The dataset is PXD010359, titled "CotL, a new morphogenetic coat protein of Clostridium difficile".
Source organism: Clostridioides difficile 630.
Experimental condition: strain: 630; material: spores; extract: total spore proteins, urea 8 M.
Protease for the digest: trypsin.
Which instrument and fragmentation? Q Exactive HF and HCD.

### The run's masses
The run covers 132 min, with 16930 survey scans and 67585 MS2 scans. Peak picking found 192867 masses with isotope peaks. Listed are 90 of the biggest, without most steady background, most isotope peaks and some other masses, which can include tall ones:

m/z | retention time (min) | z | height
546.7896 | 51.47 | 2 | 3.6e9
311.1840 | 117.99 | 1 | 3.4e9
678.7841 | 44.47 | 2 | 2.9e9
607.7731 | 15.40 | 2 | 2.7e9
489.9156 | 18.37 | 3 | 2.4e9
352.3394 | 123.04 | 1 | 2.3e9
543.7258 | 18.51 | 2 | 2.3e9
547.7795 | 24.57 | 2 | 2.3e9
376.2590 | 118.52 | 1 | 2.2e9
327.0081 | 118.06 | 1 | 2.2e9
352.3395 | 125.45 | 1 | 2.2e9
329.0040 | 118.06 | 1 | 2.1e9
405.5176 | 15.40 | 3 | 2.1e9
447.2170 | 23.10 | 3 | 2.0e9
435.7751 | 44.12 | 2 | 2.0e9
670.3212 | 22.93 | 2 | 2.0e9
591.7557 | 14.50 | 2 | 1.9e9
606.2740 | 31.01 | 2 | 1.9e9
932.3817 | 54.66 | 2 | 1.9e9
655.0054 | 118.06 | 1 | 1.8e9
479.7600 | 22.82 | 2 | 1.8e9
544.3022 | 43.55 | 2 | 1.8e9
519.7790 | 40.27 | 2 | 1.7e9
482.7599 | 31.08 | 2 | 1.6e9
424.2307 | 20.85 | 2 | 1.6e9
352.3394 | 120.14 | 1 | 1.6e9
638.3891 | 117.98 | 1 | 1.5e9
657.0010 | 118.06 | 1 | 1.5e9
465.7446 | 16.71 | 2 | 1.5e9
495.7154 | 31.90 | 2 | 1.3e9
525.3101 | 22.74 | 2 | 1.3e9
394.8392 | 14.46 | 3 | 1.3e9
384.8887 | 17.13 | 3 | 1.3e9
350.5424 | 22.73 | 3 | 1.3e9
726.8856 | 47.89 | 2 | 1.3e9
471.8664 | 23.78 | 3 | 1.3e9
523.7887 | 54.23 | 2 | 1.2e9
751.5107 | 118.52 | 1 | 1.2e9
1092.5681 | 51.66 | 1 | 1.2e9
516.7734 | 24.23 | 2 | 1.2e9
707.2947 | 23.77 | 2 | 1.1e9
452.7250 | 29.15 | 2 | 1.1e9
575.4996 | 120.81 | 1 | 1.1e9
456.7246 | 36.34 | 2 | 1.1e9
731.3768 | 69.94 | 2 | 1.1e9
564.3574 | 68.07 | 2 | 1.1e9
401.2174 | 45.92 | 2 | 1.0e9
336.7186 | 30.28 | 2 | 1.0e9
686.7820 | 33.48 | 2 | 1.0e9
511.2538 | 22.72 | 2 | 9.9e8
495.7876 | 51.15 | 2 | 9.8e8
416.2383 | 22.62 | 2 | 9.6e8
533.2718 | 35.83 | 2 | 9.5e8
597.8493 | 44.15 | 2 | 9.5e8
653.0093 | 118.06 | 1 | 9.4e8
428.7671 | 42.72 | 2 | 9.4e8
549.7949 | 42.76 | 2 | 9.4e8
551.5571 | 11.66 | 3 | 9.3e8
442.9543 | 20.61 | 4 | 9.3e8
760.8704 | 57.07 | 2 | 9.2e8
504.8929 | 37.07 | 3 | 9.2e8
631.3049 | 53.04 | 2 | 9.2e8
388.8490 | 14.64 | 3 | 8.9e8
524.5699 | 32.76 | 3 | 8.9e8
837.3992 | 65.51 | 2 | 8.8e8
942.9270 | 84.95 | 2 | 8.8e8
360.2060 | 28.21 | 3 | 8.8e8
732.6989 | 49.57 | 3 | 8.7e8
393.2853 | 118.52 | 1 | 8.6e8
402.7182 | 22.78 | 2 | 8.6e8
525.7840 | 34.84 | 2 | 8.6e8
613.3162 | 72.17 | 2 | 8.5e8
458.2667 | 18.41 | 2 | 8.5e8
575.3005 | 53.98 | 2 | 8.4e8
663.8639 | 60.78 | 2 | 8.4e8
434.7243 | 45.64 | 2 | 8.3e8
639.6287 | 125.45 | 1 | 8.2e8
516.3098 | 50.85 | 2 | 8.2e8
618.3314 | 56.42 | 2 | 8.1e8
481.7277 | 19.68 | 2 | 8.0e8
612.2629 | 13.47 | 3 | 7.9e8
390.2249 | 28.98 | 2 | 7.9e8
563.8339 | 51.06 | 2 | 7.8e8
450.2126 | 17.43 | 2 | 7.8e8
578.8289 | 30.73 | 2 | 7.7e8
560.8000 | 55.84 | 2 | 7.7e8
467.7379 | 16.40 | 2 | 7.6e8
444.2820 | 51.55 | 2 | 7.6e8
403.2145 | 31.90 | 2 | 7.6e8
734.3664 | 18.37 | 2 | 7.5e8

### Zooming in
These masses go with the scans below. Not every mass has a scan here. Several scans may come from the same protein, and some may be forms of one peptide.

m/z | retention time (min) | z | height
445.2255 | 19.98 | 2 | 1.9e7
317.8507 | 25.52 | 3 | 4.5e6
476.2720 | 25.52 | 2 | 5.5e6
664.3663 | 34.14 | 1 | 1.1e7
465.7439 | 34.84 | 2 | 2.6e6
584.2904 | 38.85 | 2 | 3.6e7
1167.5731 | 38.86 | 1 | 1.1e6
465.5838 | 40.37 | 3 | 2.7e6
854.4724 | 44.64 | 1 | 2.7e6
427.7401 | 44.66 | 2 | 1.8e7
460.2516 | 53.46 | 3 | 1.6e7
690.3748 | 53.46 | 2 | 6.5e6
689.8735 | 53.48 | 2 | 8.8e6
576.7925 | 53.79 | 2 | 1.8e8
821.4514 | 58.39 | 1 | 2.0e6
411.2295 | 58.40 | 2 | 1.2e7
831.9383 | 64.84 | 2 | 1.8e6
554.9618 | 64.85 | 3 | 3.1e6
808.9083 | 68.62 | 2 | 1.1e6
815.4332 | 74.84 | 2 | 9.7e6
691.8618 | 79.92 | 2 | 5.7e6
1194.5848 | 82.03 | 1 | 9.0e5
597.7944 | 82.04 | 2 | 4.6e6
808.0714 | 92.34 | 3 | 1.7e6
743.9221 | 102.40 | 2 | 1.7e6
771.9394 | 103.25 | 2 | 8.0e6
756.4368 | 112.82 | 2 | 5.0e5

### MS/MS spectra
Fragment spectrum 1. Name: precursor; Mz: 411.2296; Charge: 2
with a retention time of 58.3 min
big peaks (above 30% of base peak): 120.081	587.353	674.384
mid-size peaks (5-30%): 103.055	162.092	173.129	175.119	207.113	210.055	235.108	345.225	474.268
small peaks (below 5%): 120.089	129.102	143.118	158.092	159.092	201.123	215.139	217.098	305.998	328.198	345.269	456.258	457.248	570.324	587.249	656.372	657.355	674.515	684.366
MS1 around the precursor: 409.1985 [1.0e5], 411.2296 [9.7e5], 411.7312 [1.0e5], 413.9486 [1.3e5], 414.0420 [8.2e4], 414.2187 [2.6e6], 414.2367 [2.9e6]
Likeliest peptide: FSLEGLR
Match probability: 99%
Other possibilities: none in contention
From: Iron-only hydrogenase,electron-transferring subunit HymA-like (CD630_34050, Q180Q3)
Fragment annotation: 120.081 -> imm F | 674.384 -> y6 | 587.353 -> y5 | 207.113 -> a2 | 345.225 -> y3 | 474.268 -> y4 | 175.119 -> y1 | 235.108 -> b2 | 173.129 -> int SL-CO | 656.372 -> y6-H2O | 328.198 -> y3-NH3 | 456.258 -> y4-H2O | 158.092 -> y1-NH3 | 217.098 -> b2-H2O | 201.123 -> int SL | 570.324 -> y5-NH3 | 657.355 -> y6-NH3

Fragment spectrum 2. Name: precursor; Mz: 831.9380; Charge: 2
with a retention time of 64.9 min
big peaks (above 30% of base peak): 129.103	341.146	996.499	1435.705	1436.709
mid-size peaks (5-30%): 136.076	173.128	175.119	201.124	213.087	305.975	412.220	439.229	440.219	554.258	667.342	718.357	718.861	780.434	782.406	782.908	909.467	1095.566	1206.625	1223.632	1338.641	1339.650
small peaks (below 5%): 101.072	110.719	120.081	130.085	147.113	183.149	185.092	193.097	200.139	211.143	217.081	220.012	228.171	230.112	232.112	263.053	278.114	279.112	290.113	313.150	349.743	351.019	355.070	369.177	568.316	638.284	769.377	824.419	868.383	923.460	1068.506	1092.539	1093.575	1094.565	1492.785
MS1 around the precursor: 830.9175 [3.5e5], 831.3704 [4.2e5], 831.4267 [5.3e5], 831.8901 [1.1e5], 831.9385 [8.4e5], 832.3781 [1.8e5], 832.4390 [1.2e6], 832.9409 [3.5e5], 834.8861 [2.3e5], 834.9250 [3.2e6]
Likeliest peptide: VKPDQVSEILDTYR
Match probability: 99%
Other possibilities: none in contention
From: Iron-only hydrogenase,electron-transferring subunit HymA-like (CD630_34050, Q180Q3)
Fragment annotation: 996.499 -> y8 | 1436.709 -> y12 13C | 341.146 -> int PDQ | 1435.705 -> y12 | 439.229 -> y3 | 1095.566 -> y9 | 718.861 -> y12(2+) 13C | 718.357 -> y12(2+) | 136.076 -> imm Y | 1223.632 -> y10 | 213.087 -> int PD | 780.434 -> y6 | 667.342 -> y5 | 782.908 -> y13(2+) 13C | 1339.650 -> y11 13C | 909.467 -> y7 | 1338.641 -> y11 | 175.119 -> y1 | 554.258 -> y4 | 782.406 -> y13(2+) | 1206.625 -> b11-H2O | 185.092 -> int PD-CO | 228.171 -> b2 | 101.072 -> imm Q | 568.316 -> b5 | 211.143 -> b2-NH3 | 217.081 -> int SE

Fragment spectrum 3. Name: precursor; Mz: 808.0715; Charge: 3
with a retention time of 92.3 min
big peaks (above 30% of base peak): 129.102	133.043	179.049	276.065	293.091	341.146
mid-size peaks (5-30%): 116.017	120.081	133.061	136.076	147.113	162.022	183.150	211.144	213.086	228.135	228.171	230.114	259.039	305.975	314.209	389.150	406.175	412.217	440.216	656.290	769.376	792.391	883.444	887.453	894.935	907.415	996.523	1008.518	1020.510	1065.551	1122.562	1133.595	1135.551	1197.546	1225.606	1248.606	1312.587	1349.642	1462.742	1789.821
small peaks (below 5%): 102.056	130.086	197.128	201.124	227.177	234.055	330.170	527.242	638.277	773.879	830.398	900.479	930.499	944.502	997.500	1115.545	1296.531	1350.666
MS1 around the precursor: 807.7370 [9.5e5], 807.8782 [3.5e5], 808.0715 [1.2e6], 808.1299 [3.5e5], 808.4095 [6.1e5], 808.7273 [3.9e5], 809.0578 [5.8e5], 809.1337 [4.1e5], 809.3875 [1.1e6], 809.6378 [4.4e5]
Likeliest peptide: VKPDQVSEILDTYRELELNC[+57.0215] at M+1
Match probability: 90%
Other possibilities: none in contention
From: Iron-only hydrogenase,electron-transferring subunit HymA-like (CD630_34050, Q180Q3)
Fragment annotation: 179.049 -> y1 | 293.091 -> y2 | 341.146 -> int PDQ | 133.043 -> imm C(cam) | 276.065 -> y2-NH3 | 136.076 -> imm Y | 1008.518 -> b17(2+) | 440.216 -> int PDQV | 228.171 -> b2 | 996.523 -> b9 | 883.444 -> b8 | 389.150 -> y3-NH3 | 656.290 -> int PDQVSE | 887.453 -> b15(2+) | 1312.587 -> y10 | 1197.546 -> y9 | 211.144 -> b2-NH3 | 406.175 -> y3 | 527.242 -> int PDQVS | 102.056 -> imm E

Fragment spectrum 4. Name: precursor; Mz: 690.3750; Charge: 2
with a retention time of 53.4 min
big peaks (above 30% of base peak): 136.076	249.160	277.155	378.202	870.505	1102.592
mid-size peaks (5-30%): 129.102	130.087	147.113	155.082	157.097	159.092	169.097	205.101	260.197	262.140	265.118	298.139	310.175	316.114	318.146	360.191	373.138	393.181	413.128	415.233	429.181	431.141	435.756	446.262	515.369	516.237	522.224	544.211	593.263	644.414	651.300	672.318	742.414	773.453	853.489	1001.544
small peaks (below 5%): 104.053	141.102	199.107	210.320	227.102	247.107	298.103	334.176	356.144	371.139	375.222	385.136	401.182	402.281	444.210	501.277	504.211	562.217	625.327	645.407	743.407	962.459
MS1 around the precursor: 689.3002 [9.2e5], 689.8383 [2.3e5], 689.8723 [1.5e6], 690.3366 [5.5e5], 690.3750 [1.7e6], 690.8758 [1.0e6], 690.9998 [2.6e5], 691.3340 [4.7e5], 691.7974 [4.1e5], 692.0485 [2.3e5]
Likeliest peptide: LYTMPEEIRVK at M+1
Match probability: 99%
Other possibilities: none in contention
From: Stage IV sporulation protein A (spoIVA, Q182W3)
Fragment annotation: 870.505 -> y7 | 136.076 -> imm Y | 249.160 -> a2 | 277.155 -> b2 | 378.202 -> b3 | 1102.592 -> y9 | 360.191 -> b3-H2O | 435.756 -> y7(2+) | 129.102 -> y1-H2O | 1001.544 -> y8 | 147.113 -> y1 | 515.369 -> y4 | 644.414 -> y5 | 773.453 -> y6 | 265.118 -> int YT | 130.087 -> y1-NH3 | 356.144 -> int PEE | 227.102 -> int PE | 247.107 -> int YT-H2O | 104.053 -> imm M | 199.107 -> int PE-CO | 501.277 -> y8(2+) | 625.327 -> int PEEIR | 402.281 -> y3

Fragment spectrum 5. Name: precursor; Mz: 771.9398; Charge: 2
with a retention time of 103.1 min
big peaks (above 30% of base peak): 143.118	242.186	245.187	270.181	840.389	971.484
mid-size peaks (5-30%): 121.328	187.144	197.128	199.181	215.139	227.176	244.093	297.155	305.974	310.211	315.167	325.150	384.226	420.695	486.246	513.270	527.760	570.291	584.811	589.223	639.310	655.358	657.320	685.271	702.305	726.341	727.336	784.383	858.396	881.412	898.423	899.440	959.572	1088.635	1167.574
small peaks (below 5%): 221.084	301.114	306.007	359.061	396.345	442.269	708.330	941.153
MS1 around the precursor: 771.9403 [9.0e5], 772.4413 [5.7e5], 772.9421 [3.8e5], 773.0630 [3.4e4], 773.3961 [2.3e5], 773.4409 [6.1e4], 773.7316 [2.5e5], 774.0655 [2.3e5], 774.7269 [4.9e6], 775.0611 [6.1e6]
Likeliest peptide: [+57.0215]-IVNEGSSNIITILL
Match probability: 75%
Other possibilities: none in contention
From: Stage IV sporulation protein A (spoIVA, Q182W3), if the peptide is right
Fragment annotation: 143.118 -> a1 | 242.186 -> a2 | 971.484 -> b9 | 270.181 -> b2 | 245.187 -> y2 | 840.389 -> b8-H2O | 858.396 -> b8 | 197.128 -> int IT-H2O | 187.144 -> int IT-CO | 513.270 -> b4 | 215.139 -> int IT | 657.320 -> b6 | 384.226 -> b3 | 297.155 -> int SNI-H2O | 726.341 -> b7-H2O | 315.167 -> int SNI | 227.176 -> y2-H2O | 639.310 -> b6-H2O | 244.093 -> int NE | 570.291 -> b5 | 727.336 -> b7-NH3 | 301.114 -> int NEG | 442.269 -> int NIIT

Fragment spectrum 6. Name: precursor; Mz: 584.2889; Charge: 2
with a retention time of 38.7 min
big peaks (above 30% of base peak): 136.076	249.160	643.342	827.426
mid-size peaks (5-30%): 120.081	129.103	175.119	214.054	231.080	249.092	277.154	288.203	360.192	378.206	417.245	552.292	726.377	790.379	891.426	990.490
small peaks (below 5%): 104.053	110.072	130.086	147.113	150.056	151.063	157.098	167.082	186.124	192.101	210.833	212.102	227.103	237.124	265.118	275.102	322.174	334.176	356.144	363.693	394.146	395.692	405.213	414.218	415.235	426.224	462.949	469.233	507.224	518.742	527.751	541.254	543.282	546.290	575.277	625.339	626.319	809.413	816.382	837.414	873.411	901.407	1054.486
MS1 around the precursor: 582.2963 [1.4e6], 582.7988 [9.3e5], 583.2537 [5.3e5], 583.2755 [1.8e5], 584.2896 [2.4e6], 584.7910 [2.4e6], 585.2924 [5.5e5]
Likeliest peptide: LYTM[+15.9949]PEEIR
Match probability: 99%
Other possibilities: none in contention
From: Stage IV sporulation protein A (spoIVA, Q182W3)
Fragment annotation: 643.342 -> y5 | 136.076 -> imm Y | 249.160 -> a2 | 827.426 -> y7-CH4SO | 891.426 -> y7 | 288.203 -> y2 | 277.154 -> b2 | 726.377 -> y6-CH4SO | 790.379 -> y6 | 360.192 -> b3-H2O | 175.119 -> y1 | 249.092 -> int TM[+15.9949] | 552.292 -> precursor-CH4SO(2+) | 990.490 -> y8-CH4SO | 378.206 -> b3 | 231.080 -> int TM[+15.9949]-H2O | 417.245 -> y3 | 518.742 -> y8-H2O(2+) | 395.692 -> y6(2+) | 1054.486 -> y8 | 322.174 -> y5(2+) | 626.319 -> y5-NH3 | 265.118 -> int YT | 546.290 -> y4 | 237.124 -> int YT-CO | 873.411 -> y7-H2O | 575.277 -> precursor-H2O(2+) | 363.693 -> y6-CH4SO(2+) | 104.053 -> imm M | 356.144 -> int PEE | 507.224 -> b4-H2O | 625.339 -> y5-H2O | 227.103 -> int PE | 469.233 -> int PEEI | 816.382 -> b7-CH4SO | 527.751 -> y8(2+)

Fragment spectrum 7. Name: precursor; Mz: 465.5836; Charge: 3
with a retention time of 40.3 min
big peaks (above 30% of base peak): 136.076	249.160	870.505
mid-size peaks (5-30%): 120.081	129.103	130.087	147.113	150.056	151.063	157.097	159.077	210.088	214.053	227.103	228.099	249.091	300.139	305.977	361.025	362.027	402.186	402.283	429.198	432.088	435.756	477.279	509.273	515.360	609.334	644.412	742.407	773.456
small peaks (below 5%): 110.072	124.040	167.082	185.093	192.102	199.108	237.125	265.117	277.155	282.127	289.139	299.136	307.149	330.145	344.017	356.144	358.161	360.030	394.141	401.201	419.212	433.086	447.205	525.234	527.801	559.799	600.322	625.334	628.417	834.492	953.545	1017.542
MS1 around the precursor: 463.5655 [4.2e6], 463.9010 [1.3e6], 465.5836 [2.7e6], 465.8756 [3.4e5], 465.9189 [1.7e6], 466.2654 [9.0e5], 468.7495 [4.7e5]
Relative to scan 6, this peptide measures about 227.17 Da heavier. Shared peaks include scan 6's b2. Moved by the same mass, divided by the ion's charge: that scan's y1 to 402.283 (y3 here), y3 to 644.412 (y5 here), y4 to 773.456 (y6 here), y5 to 870.505 (y7 here), y5(2+) to 435.756 (y7(2+) here).
Likeliest peptide: LYTM[+15.9949]PEEIRVK
Match probability: 99%
Other possibilities: none in contention
From: Stage IV sporulation protein A (spoIVA, Q182W3)
Fragment annotation: 870.505 -> y7 | 136.076 -> imm Y | 249.160 -> a2 | 435.756 -> y7(2+) | 644.412 -> y5 | 249.091 -> int TM[+15.9949] | 129.103 -> y1-H2O | 773.456 -> y6 | 130.087 -> y1-NH3 | 147.113 -> y1 | 509.273 -> y8(2+) | 402.283 -> y3 | 227.103 -> int PE | 277.155 -> b2 | 527.801 -> y9-CH4SO(2+) | 237.125 -> int YT-CO | 625.334 -> int PEEIR | 953.545 -> y8-CH4SO | 265.117 -> int YT | 1017.542 -> y8 | 356.144 -> int PEE | 199.108 -> int PE-CO | 525.234 -> b4 | 559.799 -> y9(2+)

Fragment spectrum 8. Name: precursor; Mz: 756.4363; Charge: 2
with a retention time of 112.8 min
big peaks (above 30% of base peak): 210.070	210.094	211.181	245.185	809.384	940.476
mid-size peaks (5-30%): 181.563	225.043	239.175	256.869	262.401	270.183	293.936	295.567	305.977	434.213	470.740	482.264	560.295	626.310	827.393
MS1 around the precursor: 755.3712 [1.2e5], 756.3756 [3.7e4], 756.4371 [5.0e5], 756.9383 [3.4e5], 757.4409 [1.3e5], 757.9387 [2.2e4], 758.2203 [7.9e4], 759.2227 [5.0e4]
Likeliest peptide: [+26.0157]-IVNEGSSNIITILL
Match probability: 35%
Other possibilities: none in contention
From: Stage IV sporulation protein A (spoIVA, Q182W3), if the peptide is right
Fragment annotation: 940.476 -> b9 | 211.181 -> a2 | 245.185 -> y2 | 809.384 -> b8-H2O | 239.175 -> b2 | 626.310 -> b6 | 827.393 -> b8 | 482.264 -> b4

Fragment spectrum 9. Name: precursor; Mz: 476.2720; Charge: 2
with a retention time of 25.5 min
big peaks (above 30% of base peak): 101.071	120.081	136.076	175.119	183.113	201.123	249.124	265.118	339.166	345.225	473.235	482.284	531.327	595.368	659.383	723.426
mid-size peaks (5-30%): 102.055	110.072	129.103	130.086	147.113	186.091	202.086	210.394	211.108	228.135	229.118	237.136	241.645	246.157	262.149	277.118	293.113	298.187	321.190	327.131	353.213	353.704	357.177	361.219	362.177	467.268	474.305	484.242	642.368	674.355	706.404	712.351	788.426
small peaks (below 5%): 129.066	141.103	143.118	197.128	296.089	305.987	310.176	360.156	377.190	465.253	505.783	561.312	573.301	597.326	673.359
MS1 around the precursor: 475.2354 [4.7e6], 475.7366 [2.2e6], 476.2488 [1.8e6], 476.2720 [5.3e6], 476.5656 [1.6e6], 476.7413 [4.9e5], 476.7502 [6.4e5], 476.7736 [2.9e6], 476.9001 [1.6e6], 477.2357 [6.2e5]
Likeliest peptide: EVQLHVAR
Match probability: 99%
Other possibilities: none in contention
From: Iron-only hydrogenase,electron-transferring subunit HymA-like (CD630_34050, Q180Q3)
Fragment annotation: 482.284 -> y4 | 201.123 -> a2 | 723.426 -> y6 | 595.368 -> y5 | 101.071 -> imm Q | 345.225 -> y3 | 175.119 -> y1 | 339.166 -> b3-H2O | 246.157 -> y2 | 241.645 -> y4(2+) | 211.108 -> b2-H2O | 706.404 -> y6-NH3 | 467.268 -> precursor-H2O(2+) | 110.072 -> imm H | 102.055 -> a1 | 357.177 -> b3 | 237.136 -> int HV | 228.135 -> int VQ | 229.118 -> b2 | 298.187 -> y5(2+) | 465.253 -> y4-NH3

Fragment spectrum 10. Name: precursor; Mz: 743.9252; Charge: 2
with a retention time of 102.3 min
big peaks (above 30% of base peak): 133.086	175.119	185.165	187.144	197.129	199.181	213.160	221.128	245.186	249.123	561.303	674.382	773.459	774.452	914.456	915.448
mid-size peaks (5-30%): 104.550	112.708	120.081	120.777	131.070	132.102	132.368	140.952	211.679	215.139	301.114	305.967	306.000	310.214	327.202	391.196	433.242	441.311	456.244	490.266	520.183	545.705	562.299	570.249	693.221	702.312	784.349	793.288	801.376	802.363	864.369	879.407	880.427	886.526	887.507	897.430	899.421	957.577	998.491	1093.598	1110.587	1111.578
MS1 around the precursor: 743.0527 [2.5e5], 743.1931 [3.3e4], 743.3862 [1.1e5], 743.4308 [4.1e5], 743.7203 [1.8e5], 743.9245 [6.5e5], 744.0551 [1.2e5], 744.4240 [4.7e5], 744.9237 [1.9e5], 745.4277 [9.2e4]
Likeliest peptide: IVNEGSSN[+0.9840]IITILL
Match probability: 50%
Other possibilities: IVNEGSSNIITILL at M+1, 40%
Deamidation and a 13C precursor both add about 1 Da.
From: Stage IV sporulation protein A (spoIVA, Q182W3)
Fragment annotation for the first candidate: 245.186 -> y2 | 185.165 -> a2 | 213.160 -> b2 | 915.448 -> b9 | 456.244 -> b4 | 802.363 -> b8 | 897.430 -> b9-H2O | 327.202 -> b3 | 784.349 -> b8-H2O | 301.114 -> int NEG | 132.102 -> y1 | 441.311 -> y4-H2O

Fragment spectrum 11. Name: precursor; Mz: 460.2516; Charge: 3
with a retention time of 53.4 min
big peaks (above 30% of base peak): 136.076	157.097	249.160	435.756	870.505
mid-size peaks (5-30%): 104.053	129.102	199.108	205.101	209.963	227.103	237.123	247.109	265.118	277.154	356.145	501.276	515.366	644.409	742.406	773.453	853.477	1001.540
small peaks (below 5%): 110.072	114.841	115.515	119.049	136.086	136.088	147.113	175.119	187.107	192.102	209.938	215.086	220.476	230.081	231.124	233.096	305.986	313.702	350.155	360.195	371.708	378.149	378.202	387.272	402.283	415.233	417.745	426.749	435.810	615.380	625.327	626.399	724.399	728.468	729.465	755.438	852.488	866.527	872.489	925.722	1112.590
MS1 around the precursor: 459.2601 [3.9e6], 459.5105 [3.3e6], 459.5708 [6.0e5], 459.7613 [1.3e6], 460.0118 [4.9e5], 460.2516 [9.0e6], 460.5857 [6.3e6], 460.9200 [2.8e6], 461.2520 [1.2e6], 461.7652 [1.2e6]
Against scan 7, the neutral mass is about 16.00 Da lighter. Recurring here: scan 7's b2, y1, y3, y5, y6, y7 and y7(2+). Shifted by that mass, divided by the ion's charge: that scan's y8 to 1001.540, y8(2+) to 501.276.
Likeliest peptide: LYTMPEEIRVK
Match probability: 99%
Other possibilities: none in contention
From: Stage IV sporulation protein A (spoIVA, Q182W3)
Fragment annotation: 870.505 -> y7 | 136.076 -> imm Y | 435.756 -> y7(2+) | 249.160 -> a2 | 773.453 -> y6 | 644.409 -> y5 | 205.101 -> int TM-CO | 515.366 -> y4 | 129.102 -> y1-H2O | 247.109 -> int YT-H2O | 227.103 -> int PE | 199.108 -> int PE-CO | 1001.540 -> y8 | 104.053 -> imm M | 265.118 -> int YT | 237.123 -> int YT-CO | 501.276 -> y8(2+) | 277.154 -> b2 | 853.477 -> y7-NH3 | 356.145 -> int PEE | 233.096 -> int TM | 147.113 -> y1 | 852.488 -> y7-H2O | 378.202 -> b3 | 755.438 -> y6-H2O | 402.283 -> y3 | 724.399 -> int PEEIRV | 426.749 -> y7-H2O(2+) | 215.086 -> int TM-H2O | 626.399 -> y5-H2O | 625.327 -> int PEEIR | 313.702 -> y5-H2O(2+) | 360.195 -> b3-H2O

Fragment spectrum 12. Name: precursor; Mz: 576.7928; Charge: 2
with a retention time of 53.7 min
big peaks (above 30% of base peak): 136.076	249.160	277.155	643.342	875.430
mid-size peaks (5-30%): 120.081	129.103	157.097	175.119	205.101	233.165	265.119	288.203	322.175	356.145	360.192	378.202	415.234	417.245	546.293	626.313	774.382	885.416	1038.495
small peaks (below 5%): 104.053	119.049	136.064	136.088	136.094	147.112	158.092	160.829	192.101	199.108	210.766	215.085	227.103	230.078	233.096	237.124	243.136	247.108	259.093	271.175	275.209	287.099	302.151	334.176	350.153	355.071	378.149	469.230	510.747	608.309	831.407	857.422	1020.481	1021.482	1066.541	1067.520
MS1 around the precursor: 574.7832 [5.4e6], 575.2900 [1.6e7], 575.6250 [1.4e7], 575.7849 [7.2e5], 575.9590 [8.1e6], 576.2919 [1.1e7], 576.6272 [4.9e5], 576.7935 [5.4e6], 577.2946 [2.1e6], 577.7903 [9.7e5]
Likeliest peptide: LYTMPEEIR at M+1
Match probability: 99%
Other possibilities: none in contention
From: Stage IV sporulation protein A (spoIVA, Q182W3)
Fragment annotation: 643.342 -> y5 | 875.430 -> y7 | 136.076 -> imm Y | 249.160 -> a2 | 277.155 -> b2 | 288.203 -> y2 | 774.382 -> y6 | 360.192 -> b3-H2O | 378.202 -> b3 | 322.175 -> y5(2+) | 356.145 -> int PEE | 175.119 -> y1 | 626.313 -> y5-NH3 | 417.245 -> y3 | 1038.495 -> y8 | 205.101 -> int TM-CO | 265.119 -> int YT | 546.293 -> y4 | 247.108 -> int YT-H2O | 227.103 -> int PE | 469.230 -> int PEEI | 1021.482 -> y8-H2O 13C | 1020.481 -> y8-H2O | 104.053 -> imm M | 215.085 -> int TM-H2O | 857.422 -> y7-H2O | 233.096 -> int TM | 237.124 -> int YT-CO | 158.092 -> y1-NH3 | 199.108 -> int PE-CO | 271.175 -> y2-NH3 | 510.747 -> y8-H2O(2+) | 259.093 -> int EE | 243.136 -> int EI

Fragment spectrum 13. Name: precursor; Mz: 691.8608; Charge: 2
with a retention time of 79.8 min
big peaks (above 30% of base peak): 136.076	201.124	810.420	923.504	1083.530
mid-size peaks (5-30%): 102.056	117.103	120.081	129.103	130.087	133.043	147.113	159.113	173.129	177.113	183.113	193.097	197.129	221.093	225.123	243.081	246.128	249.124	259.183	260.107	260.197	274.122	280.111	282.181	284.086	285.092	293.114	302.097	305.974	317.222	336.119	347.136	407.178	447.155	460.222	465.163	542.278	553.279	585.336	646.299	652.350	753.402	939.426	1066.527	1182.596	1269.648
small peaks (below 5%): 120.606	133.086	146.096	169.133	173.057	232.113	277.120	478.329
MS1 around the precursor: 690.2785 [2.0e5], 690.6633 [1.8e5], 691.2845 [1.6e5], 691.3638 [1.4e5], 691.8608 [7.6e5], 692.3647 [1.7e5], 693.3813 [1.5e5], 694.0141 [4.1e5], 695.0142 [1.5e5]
Likeliest peptide: ISVC[+57.0215]LGTVC[+57.0215]FVK
Match probability: 99%
Other possibilities: none in contention
From: Iron-only hydrogenase,electron-transferring subunit HymA-like (CD630_34050, Q180Q3)
Fragment annotation: 810.420 -> y7 | 1083.530 -> y9 | 923.504 -> y8 | 201.124 -> b2 | 147.113 -> y1 | 282.181 -> b3-H2O | 260.107 -> int VC[+57.0215] | 553.279 -> y4 | 129.103 -> y1-H2O | 246.128 -> int C[+57.0215]L-CO | 173.129 -> a2 | 130.087 -> y1-NH3 | 133.043 -> imm C(cam) | 652.350 -> y5 | 1182.596 -> y10 | 274.122 -> int C[+57.0215]L | 183.113 -> b2-H2O | 120.081 -> imm F | 347.136 -> int SVC[+57.0215] | 753.402 -> y6 | 1269.648 -> y11 | 542.278 -> y9(2+) | 1066.527 -> y9-NH3 | 460.222 -> b4 | 407.178 -> int VC[+57.0215]F | 232.113 -> int VC[+57.0215]-CO

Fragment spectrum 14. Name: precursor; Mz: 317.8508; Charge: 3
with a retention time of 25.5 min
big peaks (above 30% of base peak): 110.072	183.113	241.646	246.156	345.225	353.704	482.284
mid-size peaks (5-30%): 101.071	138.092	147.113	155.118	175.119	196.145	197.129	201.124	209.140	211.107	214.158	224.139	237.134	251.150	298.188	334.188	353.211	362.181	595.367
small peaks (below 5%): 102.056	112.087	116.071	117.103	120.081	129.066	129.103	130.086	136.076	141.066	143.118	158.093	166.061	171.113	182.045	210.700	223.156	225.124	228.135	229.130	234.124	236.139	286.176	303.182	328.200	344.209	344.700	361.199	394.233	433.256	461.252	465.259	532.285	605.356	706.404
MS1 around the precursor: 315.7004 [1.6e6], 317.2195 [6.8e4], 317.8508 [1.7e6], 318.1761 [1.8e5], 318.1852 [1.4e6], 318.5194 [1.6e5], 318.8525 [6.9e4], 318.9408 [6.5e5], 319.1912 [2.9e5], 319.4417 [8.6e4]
Same neutral mass as scan 9, in a different charge state and at about the same time. The peaks in common include scan 9's y1, y2, y3, y4, y4(2+), y5 and y5(2+).
Likeliest peptide: EVQLHVAR
Match probability: 99%
Other possibilities: none in contention
From: Iron-only hydrogenase,electron-transferring subunit HymA-like (CD630_34050, Q180Q3)
Fragment annotation: 241.646 -> y4(2+) | 345.225 -> y3 | 110.072 -> imm H | 482.284 -> y4 | 246.156 -> y2 | 175.119 -> y1 | 298.188 -> y5(2+) | 101.071 -> imm Q | 251.150 -> int LH | 237.134 -> int HV | 201.124 -> a2 | 595.367 -> y5 | 211.107 -> b2-H2O | 209.140 -> int HV-CO | 229.130 -> y2-NH3 | 158.093 -> y1-NH3 | 465.259 -> y4-NH3 | 102.056 -> a1 | 228.135 -> int VQ | 143.118 -> int VA-CO | 223.156 -> int LH-CO | 171.113 -> int VA | 112.087 -> imm R-NH3 | 328.200 -> y3-NH3 | 706.404 -> y6-NH3

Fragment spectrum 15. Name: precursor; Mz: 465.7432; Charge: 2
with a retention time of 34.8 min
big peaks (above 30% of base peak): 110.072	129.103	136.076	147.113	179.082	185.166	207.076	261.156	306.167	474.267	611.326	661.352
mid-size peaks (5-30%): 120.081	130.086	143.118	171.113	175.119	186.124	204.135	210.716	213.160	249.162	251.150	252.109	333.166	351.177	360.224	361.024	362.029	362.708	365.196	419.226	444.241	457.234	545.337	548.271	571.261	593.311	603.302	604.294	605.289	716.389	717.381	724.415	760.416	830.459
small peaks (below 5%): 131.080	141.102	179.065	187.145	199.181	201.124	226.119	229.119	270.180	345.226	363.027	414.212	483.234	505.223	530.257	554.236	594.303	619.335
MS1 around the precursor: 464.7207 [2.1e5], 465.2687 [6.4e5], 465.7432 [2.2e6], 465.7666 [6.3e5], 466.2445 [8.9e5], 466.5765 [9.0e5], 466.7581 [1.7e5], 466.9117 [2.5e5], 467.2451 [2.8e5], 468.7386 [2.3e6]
Likeliest peptide: unidentified

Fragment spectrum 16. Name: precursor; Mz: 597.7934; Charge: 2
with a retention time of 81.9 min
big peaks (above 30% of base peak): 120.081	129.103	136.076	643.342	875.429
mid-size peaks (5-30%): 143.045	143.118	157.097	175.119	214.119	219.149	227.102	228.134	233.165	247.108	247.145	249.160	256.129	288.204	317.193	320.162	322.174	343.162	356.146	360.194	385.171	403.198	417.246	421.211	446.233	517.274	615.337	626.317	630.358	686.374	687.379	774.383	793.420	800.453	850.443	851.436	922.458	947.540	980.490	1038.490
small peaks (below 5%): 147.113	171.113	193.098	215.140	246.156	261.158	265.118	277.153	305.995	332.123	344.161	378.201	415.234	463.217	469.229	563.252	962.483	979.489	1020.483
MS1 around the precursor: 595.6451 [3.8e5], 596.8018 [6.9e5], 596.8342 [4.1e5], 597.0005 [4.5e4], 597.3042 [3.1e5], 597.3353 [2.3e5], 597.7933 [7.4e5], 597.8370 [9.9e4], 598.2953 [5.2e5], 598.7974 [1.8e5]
Relative to scan 6, this peptide measures about 27.01 Da heavier. The peaks in common include that scan's y1, y2, y3, y5 and y5(2+).
Likeliest peptide: [+43.0058]-LYTMPEEIR
Match probability: 85%
Other possibilities: none in contention
From: Stage IV sporulation protein A (spoIVA, Q182W3)
Fragment annotation: 643.342 -> y5 | 136.076 -> imm Y | 875.429 -> y7 | 129.103 -> a1 | 1038.490 -> y8 | 403.198 -> b3-H2O | 774.383 -> y6 | 175.119 -> y1 | 157.097 -> b1 | 288.204 -> y2 | 320.162 -> b2 | 356.146 -> int PEE | 247.108 -> int YT-H2O | 322.174 -> y5(2+) | 421.211 -> b3 | 417.246 -> y3 | 626.317 -> y5-NH3 | 227.102 -> int PE | 1020.483 -> b8 | 265.118 -> int YT | 469.229 -> int PEEI

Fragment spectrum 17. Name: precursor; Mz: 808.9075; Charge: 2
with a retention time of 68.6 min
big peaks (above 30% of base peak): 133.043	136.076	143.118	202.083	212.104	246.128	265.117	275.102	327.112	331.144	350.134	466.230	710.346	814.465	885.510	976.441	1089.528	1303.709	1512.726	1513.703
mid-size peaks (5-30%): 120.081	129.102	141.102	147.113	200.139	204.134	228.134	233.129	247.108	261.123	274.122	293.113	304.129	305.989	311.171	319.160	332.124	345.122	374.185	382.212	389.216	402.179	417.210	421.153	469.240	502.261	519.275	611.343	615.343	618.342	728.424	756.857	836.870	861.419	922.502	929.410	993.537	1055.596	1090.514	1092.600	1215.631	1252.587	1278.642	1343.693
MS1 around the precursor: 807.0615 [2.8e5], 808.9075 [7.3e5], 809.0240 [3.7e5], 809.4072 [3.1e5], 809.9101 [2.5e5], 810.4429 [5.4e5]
Likeliest peptide: C[+57.0215]LGAC[+57.0215]GLAPVVTVN[+0.9840]GK
Match probability: 99%
Other possibilities: none in contention
From: Iron-only hydrogenase,electron-transferring subunit HymA-like (CD630_34050, Q180Q3)
Fragment annotation: 246.128 -> a2 | 331.144 -> b3 | 814.465 -> y8 | 133.043 -> a1 | 885.510 -> y9 | 129.102 -> y1-H2O | 204.134 -> y2 | 319.160 -> y3 | 274.122 -> b2 | 402.179 -> b4 | 1215.631 -> y12 | 147.113 -> y1 | 519.275 -> y5 | 618.342 -> y6 | 1055.596 -> y11 | 1343.693 -> y14 | 374.185 -> a4

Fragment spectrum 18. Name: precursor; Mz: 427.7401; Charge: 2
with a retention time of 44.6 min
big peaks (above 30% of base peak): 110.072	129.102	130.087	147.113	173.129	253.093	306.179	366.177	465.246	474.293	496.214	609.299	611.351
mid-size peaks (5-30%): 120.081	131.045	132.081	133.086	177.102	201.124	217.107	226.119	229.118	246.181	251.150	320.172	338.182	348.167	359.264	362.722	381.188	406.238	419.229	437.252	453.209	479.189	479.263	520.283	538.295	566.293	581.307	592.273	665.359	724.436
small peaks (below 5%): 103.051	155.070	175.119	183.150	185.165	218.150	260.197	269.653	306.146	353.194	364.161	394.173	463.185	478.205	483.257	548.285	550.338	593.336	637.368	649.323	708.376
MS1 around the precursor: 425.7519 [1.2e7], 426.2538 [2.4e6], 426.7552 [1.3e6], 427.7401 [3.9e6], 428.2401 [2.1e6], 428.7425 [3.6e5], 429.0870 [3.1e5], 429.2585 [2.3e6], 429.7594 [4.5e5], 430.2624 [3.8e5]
Likeliest peptide: [+43.0058]-SLHDLVK
Match probability: 90%
Other possibilities: none in contention
From: Stage IV sporulation protein A (spoIVA, Q182W3)
Fragment annotation: 147.113 -> y1 | 130.087 -> y1-NH3 | 496.214 -> b4 | 611.351 -> y5 | 129.102 -> y1-H2O | 306.179 -> y5(2+) | 110.072 -> imm H | 366.177 -> int LHD | 253.093 -> int HD | 609.299 -> b5 | 474.293 -> y4 | 465.246 -> int HDLV | 362.722 -> y6(2+) | 359.264 -> y3 | 246.181 -> y2 | 419.229 -> precursor-NH3(2+) | 381.188 -> b3 | 131.045 -> b1 | 229.118 -> int DL | 201.124 -> int DL-CO | 581.307 -> a5 | 251.150 -> int LH | 724.436 -> y6 | 479.263 -> int LHDL | 226.119 -> b2-H2O | 593.336 -> y5-H2O | 103.051 -> a1 | 353.194 -> a3 | 478.205 -> b4-H2O

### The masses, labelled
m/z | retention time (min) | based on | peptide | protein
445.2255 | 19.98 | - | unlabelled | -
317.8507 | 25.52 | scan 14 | EVQLHVAR | Iron-only hydrogenase,electron-transferring subunit HymA-like (Q180Q3)
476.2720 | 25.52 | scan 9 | EVQLHVAR | Iron-only hydrogenase,electron-transferring subunit HymA-like (Q180Q3)
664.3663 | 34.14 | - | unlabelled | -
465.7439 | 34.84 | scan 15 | unlabelled | -
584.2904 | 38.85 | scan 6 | LYTM[+15.9949]PEEIR | spoIVA
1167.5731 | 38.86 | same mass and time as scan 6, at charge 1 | LYTM[+15.9949]PEEIR | spoIVA
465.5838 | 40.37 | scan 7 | LYTM[+15.9949]PEEIRVK | spoIVA
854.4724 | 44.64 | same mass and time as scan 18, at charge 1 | [+43.0058]-SLHDLVK | spoIVA
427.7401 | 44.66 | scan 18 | [+43.0058]-SLHDLVK | spoIVA
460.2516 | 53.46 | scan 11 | LYTMPEEIRVK | spoIVA
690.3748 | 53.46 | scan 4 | LYTMPEEIRVK at M+1 | spoIVA
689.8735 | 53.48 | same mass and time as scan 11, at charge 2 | LYTMPEEIRVK | spoIVA
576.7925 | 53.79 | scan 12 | LYTMPEEIR at M+1 | spoIVA
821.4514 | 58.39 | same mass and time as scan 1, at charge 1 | FSLEGLR | Iron-only hydrogenase,electron-transferring subunit HymA-like (Q180Q3)
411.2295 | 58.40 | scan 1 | FSLEGLR | Iron-only hydrogenase,electron-transferring subunit HymA-like (Q180Q3)
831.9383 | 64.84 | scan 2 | VKPDQVSEILDTYR | Iron-only hydrogenase,electron-transferring subunit HymA-like (Q180Q3)
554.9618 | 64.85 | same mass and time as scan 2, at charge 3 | VKPDQVSEILDTYR | Iron-only hydrogenase,electron-transferring subunit HymA-like (Q180Q3)
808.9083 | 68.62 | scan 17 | C[+57.0215]LGAC[+57.0215]GLAPVVTVN[+0.9840]GK | Iron-only hydrogenase,electron-transferring subunit HymA-like (Q180Q3)
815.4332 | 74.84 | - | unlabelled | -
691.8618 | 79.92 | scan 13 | ISVC[+57.0215]LGTVC[+57.0215]FVK | Iron-only hydrogenase,electron-transferring subunit HymA-like (Q180Q3)
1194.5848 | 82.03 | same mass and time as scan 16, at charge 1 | [+43.0058]-LYTMPEEIR | spoIVA
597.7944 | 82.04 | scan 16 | [+43.0058]-LYTMPEEIR | spoIVA
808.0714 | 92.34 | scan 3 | VKPDQVSEILDTYRELELNC[+57.0215] at M+1 | Iron-only hydrogenase,electron-transferring subunit HymA-like (Q180Q3)
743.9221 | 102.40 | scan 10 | IVNEGSSN[+0.9840]IITILL (uncertain) | spoIVA
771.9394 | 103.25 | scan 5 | [+57.0215]-IVNEGSSNIITILL (uncertain) | spoIVA, if the peptide is right
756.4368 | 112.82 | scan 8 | [+26.0157]-IVNEGSSNIITILL (only a guess) | spoIVA, if the peptide is right

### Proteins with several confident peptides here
- Scans 1, 2, 3, 9, 13, 14 and 17: 6 peptides of Iron-only hydrogenase,electron-transferring subunit HymA-like (CD630_34050, Q180Q3). These scans cover residues 46-53, 82-93, 119-141 and 146-165 of its 165 residues.
- Scans 4, 6, 7, 10, 11, 12, 16 and 18: 4 peptides of Stage IV sporulation protein A (spoIVA, Q182W3). These scans cover residues 447-453, 460-470 and 478-491 of its 491 residues. Scans 5 and 8 may belong here too.